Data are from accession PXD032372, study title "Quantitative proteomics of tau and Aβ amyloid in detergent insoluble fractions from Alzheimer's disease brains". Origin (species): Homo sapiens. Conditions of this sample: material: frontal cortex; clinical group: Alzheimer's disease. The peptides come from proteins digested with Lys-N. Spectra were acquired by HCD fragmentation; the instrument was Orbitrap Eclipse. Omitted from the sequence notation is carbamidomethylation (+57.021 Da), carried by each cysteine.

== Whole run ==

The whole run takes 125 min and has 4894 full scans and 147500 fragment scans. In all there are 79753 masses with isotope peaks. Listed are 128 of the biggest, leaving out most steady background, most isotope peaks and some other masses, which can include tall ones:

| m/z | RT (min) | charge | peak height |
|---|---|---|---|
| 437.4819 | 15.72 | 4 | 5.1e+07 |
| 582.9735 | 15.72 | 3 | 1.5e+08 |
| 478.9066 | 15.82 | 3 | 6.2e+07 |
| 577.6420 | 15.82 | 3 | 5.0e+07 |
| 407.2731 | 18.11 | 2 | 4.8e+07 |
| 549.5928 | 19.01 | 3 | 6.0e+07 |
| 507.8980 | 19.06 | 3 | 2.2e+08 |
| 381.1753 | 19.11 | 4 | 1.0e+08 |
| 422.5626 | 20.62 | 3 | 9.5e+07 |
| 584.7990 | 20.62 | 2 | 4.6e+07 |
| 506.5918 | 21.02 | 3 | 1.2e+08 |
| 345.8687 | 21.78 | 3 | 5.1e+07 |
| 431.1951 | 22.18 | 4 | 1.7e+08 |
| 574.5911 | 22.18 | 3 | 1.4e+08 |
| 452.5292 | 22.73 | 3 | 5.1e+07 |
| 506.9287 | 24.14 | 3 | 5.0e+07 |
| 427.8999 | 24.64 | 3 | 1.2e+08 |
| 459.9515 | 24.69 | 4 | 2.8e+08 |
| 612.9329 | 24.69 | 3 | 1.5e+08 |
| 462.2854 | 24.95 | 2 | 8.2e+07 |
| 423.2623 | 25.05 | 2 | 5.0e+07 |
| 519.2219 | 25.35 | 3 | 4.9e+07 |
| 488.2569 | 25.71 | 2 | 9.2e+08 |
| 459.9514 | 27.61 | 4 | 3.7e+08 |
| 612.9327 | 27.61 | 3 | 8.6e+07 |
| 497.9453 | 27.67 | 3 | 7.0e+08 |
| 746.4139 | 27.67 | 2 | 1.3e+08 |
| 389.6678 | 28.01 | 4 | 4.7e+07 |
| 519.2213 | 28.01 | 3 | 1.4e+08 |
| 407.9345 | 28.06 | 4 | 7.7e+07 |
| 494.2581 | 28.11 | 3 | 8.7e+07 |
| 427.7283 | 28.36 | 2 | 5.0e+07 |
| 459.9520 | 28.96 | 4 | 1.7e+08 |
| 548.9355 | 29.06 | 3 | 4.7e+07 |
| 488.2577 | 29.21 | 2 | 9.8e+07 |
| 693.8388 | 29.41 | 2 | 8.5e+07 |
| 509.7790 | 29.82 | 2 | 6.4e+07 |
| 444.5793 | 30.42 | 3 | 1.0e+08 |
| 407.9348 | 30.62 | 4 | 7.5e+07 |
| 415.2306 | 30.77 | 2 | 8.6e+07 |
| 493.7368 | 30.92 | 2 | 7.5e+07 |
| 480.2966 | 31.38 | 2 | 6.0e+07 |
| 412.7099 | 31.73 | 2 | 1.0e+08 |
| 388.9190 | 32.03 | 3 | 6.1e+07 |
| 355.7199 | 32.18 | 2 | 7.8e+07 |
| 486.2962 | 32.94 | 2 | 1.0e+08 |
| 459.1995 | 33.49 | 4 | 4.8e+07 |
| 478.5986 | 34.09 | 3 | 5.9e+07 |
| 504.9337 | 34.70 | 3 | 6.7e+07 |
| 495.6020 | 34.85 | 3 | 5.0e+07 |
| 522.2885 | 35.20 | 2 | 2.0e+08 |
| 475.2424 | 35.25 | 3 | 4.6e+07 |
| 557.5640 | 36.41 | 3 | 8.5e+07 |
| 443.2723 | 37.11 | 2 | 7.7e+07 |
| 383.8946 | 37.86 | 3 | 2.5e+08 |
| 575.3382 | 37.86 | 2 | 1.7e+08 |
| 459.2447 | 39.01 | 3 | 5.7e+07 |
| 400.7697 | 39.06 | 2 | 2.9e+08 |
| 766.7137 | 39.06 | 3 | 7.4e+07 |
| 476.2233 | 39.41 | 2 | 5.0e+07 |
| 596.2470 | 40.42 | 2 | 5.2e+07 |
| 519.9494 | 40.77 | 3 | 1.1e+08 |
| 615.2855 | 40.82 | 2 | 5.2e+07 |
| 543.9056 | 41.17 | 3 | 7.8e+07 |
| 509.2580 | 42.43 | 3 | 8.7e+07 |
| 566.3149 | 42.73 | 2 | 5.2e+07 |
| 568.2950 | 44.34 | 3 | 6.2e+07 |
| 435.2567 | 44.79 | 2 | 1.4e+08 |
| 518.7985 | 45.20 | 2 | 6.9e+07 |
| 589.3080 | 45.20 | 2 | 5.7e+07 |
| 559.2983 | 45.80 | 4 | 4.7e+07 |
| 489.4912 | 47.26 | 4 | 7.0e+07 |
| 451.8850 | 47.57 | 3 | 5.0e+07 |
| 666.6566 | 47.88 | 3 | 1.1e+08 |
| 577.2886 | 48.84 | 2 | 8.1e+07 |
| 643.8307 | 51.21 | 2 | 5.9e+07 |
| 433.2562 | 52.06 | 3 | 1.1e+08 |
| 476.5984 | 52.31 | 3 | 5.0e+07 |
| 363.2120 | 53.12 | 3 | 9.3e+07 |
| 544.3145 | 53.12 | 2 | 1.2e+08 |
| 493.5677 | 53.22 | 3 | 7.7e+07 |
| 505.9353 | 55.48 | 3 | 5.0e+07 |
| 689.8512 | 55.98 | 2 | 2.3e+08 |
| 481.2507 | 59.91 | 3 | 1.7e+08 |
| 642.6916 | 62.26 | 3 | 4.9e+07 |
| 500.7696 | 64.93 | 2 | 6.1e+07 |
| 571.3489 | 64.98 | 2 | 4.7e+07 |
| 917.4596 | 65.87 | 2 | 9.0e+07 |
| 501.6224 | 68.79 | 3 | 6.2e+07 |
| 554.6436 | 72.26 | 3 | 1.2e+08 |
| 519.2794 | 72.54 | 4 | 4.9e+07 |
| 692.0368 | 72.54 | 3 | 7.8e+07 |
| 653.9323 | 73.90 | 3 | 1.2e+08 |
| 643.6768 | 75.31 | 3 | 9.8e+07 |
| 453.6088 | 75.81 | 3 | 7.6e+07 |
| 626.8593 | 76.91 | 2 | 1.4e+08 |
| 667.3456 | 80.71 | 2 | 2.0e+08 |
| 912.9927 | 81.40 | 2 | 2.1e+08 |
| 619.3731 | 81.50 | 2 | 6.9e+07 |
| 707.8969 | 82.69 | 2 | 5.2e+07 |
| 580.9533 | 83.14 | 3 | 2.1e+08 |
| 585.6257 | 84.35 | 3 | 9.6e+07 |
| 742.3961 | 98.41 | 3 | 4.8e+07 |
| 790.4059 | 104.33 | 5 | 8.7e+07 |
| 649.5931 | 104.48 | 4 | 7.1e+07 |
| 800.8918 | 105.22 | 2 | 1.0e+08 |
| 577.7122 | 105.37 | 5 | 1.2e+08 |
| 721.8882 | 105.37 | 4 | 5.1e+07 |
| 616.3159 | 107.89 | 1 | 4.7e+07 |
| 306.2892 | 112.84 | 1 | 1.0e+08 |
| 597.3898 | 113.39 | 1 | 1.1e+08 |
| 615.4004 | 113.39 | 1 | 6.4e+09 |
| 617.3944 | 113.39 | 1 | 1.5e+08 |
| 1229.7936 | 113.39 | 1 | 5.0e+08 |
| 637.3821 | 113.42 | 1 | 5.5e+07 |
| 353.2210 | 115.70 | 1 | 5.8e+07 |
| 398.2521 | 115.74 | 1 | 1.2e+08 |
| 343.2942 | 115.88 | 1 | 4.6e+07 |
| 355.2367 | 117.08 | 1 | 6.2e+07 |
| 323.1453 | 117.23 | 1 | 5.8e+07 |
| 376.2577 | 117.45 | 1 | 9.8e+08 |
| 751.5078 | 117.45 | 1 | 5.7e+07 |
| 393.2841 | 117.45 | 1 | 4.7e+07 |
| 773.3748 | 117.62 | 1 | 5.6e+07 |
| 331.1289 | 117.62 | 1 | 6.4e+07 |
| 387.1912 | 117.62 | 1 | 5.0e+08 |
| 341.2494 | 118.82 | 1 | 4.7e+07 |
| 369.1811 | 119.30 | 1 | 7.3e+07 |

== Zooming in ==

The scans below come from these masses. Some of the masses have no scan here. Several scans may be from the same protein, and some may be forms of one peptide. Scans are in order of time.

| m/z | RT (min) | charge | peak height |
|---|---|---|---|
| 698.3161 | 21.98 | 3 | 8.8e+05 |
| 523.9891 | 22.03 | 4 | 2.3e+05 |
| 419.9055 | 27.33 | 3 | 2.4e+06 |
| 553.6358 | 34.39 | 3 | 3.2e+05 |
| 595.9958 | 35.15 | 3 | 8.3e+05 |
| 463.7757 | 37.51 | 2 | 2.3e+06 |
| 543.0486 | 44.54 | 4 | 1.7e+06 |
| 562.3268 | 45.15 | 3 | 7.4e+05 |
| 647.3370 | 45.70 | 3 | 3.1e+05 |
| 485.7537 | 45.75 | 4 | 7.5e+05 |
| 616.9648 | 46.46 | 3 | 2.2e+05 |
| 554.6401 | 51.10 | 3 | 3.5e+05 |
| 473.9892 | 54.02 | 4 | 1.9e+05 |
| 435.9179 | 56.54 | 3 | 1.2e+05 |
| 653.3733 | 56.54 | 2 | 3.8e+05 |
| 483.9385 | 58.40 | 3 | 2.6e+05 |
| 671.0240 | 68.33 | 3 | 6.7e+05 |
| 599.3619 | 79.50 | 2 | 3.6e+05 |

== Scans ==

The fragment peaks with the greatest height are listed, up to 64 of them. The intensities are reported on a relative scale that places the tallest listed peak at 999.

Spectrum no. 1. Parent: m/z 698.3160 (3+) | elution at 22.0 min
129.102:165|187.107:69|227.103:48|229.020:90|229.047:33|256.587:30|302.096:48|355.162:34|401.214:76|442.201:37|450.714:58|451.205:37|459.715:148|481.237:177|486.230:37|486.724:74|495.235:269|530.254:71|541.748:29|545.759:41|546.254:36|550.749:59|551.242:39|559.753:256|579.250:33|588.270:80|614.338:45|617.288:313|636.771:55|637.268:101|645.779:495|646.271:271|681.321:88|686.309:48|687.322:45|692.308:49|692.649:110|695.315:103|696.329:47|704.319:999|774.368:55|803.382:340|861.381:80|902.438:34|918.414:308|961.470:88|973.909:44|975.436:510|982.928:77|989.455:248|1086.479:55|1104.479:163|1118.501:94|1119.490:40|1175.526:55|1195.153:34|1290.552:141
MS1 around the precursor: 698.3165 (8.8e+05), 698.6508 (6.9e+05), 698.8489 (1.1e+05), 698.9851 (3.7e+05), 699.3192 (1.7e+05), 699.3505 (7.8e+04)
Labelled peaks: 401.214 y3, 530.254 y4, 617.288 y5, 704.319 y6, 803.382 y7, 975.436 y9, 1104.479 y10, 982.928 y19^2, 774.368 b7, 918.414 b9, 459.715 b9^2, 989.455 b10, 495.235 b10^2, 1118.501 b11, 559.753 b11^2, 1175.526 b12, 588.270 b12^2, 1290.552 b13, 645.779 b13^2, 695.315 b14^2, 227.103 y2-18, 686.309 y6-18, 1086.479 y10-18, 579.250 y11-18^2, 973.909 y19-18^2, 355.162 b3-18, 450.714 b9-18^2, 451.205 b9-17^2, 486.230 b10-18^2, 486.724 b10-17^2, 550.749 b11-18^2, 551.242 b11-17^2, 636.771 b13-18^2, 637.268 b13-17^2, 961.470 a10, 692.308 prec-18^3, 692.649 prec-17^3, 187.107 int(VS), 302.096 int(EGD)
Candidate peptides:
1. KEDRSASSGAEGDVSSEREP 0.99

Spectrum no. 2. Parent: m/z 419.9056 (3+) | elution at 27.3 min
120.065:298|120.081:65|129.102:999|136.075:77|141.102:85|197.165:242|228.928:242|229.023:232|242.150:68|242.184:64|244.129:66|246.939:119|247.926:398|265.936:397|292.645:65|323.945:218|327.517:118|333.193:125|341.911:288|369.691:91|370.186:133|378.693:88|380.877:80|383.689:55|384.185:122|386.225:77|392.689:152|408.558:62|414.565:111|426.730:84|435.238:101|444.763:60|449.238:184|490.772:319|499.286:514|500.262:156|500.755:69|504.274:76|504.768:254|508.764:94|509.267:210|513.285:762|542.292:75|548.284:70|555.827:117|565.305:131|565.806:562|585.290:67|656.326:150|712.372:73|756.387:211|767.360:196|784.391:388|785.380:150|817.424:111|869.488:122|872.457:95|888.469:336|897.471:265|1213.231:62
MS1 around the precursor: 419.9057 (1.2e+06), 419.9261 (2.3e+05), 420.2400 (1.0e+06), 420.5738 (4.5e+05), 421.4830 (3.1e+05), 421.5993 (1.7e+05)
Labelled peaks: 888.469 y7, 508.764 y8^2, 565.305 y9^2, 242.184 b2, 499.286 b4, 435.238 b7^2, 555.827 b9^2, 500.262 y4-18, 426.730 b7-17^2, 490.772 b8-17^2
Candidate peptides:
1. KIQELQEKLE 0.99

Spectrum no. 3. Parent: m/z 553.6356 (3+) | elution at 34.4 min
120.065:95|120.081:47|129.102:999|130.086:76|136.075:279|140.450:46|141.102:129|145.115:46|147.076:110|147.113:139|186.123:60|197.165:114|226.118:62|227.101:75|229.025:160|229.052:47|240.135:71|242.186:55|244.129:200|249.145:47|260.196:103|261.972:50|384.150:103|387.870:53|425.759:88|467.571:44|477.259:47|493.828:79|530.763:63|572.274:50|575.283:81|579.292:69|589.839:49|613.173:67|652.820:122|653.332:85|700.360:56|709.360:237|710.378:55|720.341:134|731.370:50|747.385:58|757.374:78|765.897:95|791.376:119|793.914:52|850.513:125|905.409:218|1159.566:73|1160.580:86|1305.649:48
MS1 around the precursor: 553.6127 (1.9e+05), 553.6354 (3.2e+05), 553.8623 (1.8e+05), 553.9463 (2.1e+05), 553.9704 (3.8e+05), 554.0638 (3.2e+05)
Labelled peaks: 147.113 y1, 260.196 y2, 720.341 y6, 791.376 y7, 905.409 y8, 652.820 y12^2, 709.360 y13^2, 765.897 y14^2, 242.186 b2, 700.360 b13^2, 129.102 y1-18, 130.086 y1-17, 850.513 b8-18, 425.759 b8-18^2
Candidate peptides:
1. KILGVDKNASEDEIK 0.99

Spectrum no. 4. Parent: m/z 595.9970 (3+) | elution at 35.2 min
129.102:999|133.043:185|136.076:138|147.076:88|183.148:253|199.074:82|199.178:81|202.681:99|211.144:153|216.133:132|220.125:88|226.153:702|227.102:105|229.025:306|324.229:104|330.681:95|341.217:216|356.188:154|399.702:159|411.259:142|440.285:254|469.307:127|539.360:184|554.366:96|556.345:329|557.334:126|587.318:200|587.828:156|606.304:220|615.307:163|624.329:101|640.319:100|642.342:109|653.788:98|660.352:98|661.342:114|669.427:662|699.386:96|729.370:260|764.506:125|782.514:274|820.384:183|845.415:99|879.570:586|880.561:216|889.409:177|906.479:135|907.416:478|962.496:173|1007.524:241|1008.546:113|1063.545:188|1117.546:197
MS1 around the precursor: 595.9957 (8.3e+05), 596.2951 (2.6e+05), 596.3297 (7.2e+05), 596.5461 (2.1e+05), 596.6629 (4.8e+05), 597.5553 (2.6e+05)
Labelled peaks: 341.217 y3, 469.307 y4, 556.345 y5, 669.427 y6, 782.514 y7, 879.570 y8, 440.285 y8^2, 660.352 b6, 330.681 b6^2, 820.384 b7, 907.416 b8, 1117.546 b10, 226.153 y2-18, 764.506 y7-18, 642.342 b6-18, 889.409 b8-18, 324.229 int(PII), 411.259 int(SPII), 133.043 imm. C(cam)
Candidate peptides:
1. KELTSTCSPIISKPKP 0.99

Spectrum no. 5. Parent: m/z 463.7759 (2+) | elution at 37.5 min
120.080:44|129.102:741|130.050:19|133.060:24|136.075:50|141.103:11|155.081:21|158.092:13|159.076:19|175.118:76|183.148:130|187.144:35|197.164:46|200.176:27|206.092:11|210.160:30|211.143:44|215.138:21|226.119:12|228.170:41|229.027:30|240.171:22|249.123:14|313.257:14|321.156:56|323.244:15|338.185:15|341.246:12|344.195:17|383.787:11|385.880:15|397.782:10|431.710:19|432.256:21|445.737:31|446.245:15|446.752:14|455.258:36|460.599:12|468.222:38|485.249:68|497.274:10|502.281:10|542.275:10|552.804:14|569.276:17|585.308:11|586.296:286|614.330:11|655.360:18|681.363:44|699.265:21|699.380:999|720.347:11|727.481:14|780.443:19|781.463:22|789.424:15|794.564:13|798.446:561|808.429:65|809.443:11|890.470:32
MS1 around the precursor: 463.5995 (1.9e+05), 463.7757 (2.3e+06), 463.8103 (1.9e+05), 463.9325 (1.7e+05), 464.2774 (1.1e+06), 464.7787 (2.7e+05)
Labelled peaks: 175.118 y1, 338.185 y2, 485.249 y3, 586.296 y4, 699.380 y5, 798.446 y6, 228.170 b2, 158.092 y1-17, 321.156 y2-17, 468.222 y3-17, 681.363 y5-18, 780.443 y6-18, 210.160 b2-18, 211.143 b2-17, 323.244 b3-18, 200.176 a2, 313.257 a3, 455.258 prec-17^2, 187.144 int(LT-28), 215.138 int(LT), 249.123 int(TF), 120.080 imm. F, 136.075 imm. Y
Candidate peptides:
1. KVLTFYR 0.99

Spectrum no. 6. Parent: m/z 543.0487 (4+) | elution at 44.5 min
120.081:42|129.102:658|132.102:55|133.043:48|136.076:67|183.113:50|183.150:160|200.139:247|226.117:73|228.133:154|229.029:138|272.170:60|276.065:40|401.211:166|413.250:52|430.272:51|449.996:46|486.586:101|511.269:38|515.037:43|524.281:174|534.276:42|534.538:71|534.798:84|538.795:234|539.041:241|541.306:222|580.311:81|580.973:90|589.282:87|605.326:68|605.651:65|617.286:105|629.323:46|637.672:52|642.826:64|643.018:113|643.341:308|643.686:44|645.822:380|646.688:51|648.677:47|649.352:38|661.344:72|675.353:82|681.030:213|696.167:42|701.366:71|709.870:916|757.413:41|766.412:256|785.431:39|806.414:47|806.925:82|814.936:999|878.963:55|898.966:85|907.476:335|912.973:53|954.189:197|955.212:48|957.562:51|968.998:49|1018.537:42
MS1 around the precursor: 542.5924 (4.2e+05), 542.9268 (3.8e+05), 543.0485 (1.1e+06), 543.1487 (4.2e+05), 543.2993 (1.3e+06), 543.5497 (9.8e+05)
Labelled peaks: 272.170 y2, 401.211 y3, 617.286 y5, 589.282 y9^2, 645.822 y10^2, 709.870 y11^2, 766.412 y12^2, 814.936 y13^2, 878.963 y14^2, 907.476 y15^2, 605.326 y15^3, 643.018 y16^3, 681.030 y17^3, 413.250 b4, 541.306 b5, 701.366 y11-17^2, 757.413 y12-18^2, 806.414 y13-17^2, 898.966 y15-17^2, 226.117 b2-17, 524.281 b5-17, 1018.537 b17-18^2, 538.795 prec-17^4, 200.139 int(NL-28), 228.133 int(NL), 120.081 imm. F, 539.041 prec-17^4+i
Candidate peptides:
1. KNLGQPIKIRFQESEERP 0.99

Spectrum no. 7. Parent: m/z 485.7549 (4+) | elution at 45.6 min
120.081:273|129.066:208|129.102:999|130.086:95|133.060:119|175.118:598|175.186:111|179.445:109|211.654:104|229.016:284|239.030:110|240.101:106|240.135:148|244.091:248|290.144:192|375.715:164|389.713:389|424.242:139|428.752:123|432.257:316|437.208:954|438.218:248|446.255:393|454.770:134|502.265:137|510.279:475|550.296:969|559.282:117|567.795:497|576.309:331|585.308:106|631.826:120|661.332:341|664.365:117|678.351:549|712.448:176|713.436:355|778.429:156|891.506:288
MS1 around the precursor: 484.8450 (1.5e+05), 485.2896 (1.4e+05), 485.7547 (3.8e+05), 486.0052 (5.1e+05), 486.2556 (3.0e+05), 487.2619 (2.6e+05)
Labelled peaks: 175.118 y1, 290.144 y2, 437.208 y3, 550.296 y4, 678.351 y5, 778.429 b7, 389.713 b7^2, 891.506 b8, 446.255 b8^2, 510.279 b9^2, 567.795 b10^2, 631.826 b11^2, 661.332 y5-17, 559.282 b10-17^2, 244.091 int(QD), 120.081 imm. F
Candidate peptides:
1. KAFRSSTIQDQQLFDR 0.99

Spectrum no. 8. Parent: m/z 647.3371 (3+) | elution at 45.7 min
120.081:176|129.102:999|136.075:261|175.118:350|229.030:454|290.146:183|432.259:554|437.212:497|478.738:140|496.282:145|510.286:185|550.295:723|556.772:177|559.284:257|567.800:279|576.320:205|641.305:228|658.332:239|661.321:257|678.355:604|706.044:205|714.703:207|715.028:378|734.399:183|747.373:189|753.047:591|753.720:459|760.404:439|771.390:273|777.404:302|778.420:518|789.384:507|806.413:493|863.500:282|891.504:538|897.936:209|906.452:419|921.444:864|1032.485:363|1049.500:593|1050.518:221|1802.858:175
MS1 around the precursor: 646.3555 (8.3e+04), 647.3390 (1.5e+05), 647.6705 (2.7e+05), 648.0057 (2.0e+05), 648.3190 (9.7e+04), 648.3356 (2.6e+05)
The same neutral mass as scan 7, at another charge and at about the same time. Shared peaks include that scan's b8, b9^2, b10^2, y1, y2, y3, y4 and y5.
Labelled peaks: 175.118 y1, 290.146 y2, 437.212 y3, 550.295 y4, 678.355 y5, 806.413 y6, 921.444 y7, 1049.500 y8, 906.452 y15^2, 778.420 b7, 891.504 b8, 510.286 b9^2, 567.800 b10^2, 661.321 y5-17, 789.384 y6-17, 1032.485 y8-17, 897.936 y15-17^2, 760.404 b7-18, 559.284 b10-17^2, 120.081 imm. F
Candidate peptides:
1. KAFRSSTIQDQQLFDR 0.99

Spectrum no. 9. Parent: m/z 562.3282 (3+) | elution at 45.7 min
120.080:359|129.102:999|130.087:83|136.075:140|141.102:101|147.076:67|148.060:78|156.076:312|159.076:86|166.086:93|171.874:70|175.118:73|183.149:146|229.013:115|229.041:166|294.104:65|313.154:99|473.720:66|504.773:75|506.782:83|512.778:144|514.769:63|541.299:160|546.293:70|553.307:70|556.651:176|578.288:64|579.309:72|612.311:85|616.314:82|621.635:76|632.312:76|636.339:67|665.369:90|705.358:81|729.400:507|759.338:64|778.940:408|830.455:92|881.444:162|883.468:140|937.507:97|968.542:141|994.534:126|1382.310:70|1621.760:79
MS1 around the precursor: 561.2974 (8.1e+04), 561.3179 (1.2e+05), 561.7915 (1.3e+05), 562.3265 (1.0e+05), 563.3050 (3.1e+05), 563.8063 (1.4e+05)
Labelled peaks: no ion series assigned
Candidate peptides: unassigned

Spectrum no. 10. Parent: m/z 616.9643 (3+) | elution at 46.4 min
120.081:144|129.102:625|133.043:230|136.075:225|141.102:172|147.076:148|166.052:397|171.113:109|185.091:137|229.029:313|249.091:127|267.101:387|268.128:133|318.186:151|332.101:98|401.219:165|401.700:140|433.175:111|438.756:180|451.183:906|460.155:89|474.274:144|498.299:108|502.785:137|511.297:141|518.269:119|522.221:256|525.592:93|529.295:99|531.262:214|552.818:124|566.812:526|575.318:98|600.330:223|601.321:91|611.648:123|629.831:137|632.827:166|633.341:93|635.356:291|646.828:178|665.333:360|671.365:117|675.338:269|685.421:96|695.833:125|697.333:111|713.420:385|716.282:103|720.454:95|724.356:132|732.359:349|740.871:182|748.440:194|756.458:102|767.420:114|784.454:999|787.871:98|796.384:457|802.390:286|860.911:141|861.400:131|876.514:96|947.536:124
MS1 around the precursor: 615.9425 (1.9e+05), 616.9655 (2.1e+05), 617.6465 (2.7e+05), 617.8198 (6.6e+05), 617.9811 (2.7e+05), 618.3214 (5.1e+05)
Labelled peaks: 518.269 y5, 665.333 y6, 802.390 y7, 401.700 y7^2, 695.833 y12^2, 860.911 y15^2, 732.359 b6, 120.081 imm. F, 133.043 imm. C(cam)
Candidate peptides:
1. KCAVCLDTVHFGRQAS 0.90

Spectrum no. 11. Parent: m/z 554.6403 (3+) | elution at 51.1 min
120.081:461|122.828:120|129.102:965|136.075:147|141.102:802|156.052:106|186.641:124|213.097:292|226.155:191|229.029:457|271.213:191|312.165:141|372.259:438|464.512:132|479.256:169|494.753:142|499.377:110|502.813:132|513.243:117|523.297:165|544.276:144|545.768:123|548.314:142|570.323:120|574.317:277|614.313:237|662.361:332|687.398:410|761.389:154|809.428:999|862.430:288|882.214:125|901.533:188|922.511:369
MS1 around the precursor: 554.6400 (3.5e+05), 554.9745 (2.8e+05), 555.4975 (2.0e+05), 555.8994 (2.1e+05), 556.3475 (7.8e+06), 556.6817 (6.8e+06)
Labelled peaks: 372.259 y3, 574.317 y5, 687.398 y6, 901.533 y8, 614.313 b6, 761.389 b7, 862.430 b8, 129.102 y1-18, 479.256 b9-18^2, 120.081 imm. F
Candidate peptides:
1. KEVGEAFTILSDPKK 0.90

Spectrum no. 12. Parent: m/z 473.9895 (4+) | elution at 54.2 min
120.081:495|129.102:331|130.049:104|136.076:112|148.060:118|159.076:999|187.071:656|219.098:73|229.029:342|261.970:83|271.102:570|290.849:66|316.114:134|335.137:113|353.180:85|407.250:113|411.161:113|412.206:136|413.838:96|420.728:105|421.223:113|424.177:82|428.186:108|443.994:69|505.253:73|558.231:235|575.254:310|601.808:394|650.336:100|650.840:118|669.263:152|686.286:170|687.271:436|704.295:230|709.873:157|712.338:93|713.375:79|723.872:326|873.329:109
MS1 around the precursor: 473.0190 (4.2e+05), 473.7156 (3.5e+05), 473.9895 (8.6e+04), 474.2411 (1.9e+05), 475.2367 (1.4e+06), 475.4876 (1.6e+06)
Labelled peaks: 148.060 y1, 219.098 y2, 601.808 b10^2, 650.336 b11^2, 723.872 b12^2, 130.049 y1-18, 120.081 imm. F, 650.840 b11^2+i
Candidate peptides:
1. KRFHGRAFSDPFVEAE 0.90

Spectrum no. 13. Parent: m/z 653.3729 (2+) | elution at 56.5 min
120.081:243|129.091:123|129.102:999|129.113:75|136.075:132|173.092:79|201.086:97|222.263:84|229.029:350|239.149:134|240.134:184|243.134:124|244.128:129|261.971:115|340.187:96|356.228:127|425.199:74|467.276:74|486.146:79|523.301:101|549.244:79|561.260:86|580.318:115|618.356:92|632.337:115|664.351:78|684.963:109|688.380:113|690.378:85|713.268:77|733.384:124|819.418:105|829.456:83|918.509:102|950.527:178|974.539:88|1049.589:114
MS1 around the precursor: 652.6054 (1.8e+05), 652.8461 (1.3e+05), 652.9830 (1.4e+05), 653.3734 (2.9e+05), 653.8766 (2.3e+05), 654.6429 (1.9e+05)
Labelled peaks: 688.380 y6, 950.527 y8, 1049.589 y9, 356.228 b3, 618.356 b5, 733.384 b6, 523.301 b9^2, 243.134 y2-18, 580.318 y10-18^2, 239.149 b2-18, 240.134 b2-17, 136.075 imm. Y
Candidate peptides:
1. KQVYVDKLAEL 0.99

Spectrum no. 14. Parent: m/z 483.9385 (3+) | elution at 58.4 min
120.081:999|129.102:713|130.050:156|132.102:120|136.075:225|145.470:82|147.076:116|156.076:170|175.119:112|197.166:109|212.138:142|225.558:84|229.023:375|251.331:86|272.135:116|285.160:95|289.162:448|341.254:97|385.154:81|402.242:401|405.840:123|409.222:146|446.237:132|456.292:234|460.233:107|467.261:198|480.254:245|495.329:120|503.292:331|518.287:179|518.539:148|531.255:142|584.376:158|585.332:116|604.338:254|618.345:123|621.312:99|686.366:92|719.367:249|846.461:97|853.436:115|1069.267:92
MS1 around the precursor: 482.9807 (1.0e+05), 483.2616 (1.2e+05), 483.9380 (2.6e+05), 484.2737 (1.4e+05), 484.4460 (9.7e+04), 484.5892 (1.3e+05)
Labelled peaks: 175.119 y1, 289.162 y3, 402.242 y4, 503.292 y5, 604.338 y6, 719.367 y7, 341.254 b3, 584.376 b6, 272.135 y3-17, 460.233 y9-18^2, 495.329 b5-18, 120.081 imm. F
Candidate peptides:
1. KVLATAFDTTLGGR 0.99

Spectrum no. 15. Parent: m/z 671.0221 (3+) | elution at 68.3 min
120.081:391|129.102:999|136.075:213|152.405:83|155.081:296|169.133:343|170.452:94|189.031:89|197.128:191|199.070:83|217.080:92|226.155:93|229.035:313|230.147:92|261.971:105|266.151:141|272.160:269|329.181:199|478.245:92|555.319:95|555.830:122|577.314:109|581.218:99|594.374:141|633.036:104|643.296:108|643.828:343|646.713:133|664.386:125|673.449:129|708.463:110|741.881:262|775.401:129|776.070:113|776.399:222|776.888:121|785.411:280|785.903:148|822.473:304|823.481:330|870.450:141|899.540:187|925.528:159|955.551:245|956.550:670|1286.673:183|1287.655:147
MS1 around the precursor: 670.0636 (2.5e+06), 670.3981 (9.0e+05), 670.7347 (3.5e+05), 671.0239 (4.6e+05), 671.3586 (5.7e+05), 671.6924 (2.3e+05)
Labelled peaks: 272.160 y3, 329.181 y4, 1286.673 b11, 643.828 b11^2, 741.881 b13^2, 785.411 b14^2, 870.450 b16^2, 577.314 b10-18^2, 776.399 b14-18^2, 776.888 b14-17^2
Candidate peptides:
1. KRMLDAQVQTDPVSIGPVG 0.90

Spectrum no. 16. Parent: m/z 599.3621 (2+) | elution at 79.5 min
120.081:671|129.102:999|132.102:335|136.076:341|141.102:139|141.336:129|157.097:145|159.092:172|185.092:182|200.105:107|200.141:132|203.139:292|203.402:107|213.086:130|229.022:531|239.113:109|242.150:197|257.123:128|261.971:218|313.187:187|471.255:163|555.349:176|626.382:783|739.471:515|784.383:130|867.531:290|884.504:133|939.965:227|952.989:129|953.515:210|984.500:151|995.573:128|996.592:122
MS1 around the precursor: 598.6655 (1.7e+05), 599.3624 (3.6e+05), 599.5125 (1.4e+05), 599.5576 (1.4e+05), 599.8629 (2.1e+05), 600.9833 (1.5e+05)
Labelled peaks: 132.102 y1, 203.139 y2, 200.141 b2, 555.349 b5, 626.382 b6, 739.471 b7, 867.531 b8, 313.187 y3-18
Candidate peptides:
1. KAEILALQQAL 0.99

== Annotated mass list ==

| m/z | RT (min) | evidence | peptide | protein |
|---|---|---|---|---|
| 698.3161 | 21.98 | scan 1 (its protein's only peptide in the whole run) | KEDRSASSGAEGDVSSEREP | DTD1 (rests on one peptide) |
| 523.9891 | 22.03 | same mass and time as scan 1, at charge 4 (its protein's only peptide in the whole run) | KEDRSASSGAEGDVSSEREP | DTD1 (rests on one peptide) |
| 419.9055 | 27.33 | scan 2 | KIQELQEKLE | CIT |
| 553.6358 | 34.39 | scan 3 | KILGVDKNASEDEIK | DNAJC7 |
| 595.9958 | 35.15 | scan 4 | KELTSTCSPIISKPKP | HSPA4 |
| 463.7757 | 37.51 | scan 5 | KVLTFYR | HSPA4 |
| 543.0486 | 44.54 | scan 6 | KNLGQPIKIRFQESEERP | HSPA4 |
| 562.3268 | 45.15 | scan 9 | unknown | - |
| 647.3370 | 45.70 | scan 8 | KAFRSSTIQDQQLFDR | WASF1 |
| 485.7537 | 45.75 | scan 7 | KAFRSSTIQDQQLFDR | WASF1 |
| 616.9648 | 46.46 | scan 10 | KCAVCLDTVHFGRQAS | CIT |
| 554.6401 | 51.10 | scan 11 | KEVGEAFTILSDPKK | DNAJC7 |
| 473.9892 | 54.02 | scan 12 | KRFHGRAFSDPFVEAE | HSPA4 |
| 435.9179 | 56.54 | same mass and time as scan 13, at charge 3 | KQVYVDKLAEL | HSPA4 |
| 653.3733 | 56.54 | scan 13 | KQVYVDKLAEL | HSPA4 |
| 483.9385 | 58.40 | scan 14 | KVLATAFDTTLGGR | HSPA4 |
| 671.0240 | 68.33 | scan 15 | KRMLDAQVQTDPVSIGPVG | BCAS1 |
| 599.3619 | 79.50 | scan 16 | KAEILALQQAL | CIT |

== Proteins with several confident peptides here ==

- Scans 2, 10 and 16: 3 peptides of Citron Rho-interacting kinase (CIT, O14578). These scans cover residues 637-646, 1097-1107 and 1375-1390 of its 2027 residues.
- Scans 3 and 11: 2 peptides of DnaJ homolog subfamily C member 7 (DNAJC7, Q99615). These scans cover residues 384-398 and 429-443 of its 494 residues.
- Scans 4, 5, 6, 12, 13 and 14: 6 peptides of Heat shock 70 kDa protein 4 (HSPA4, P34932). These scans cover residues 68-83, 221-234, 430-436, 668-696 and 773-788 of its 840 residues.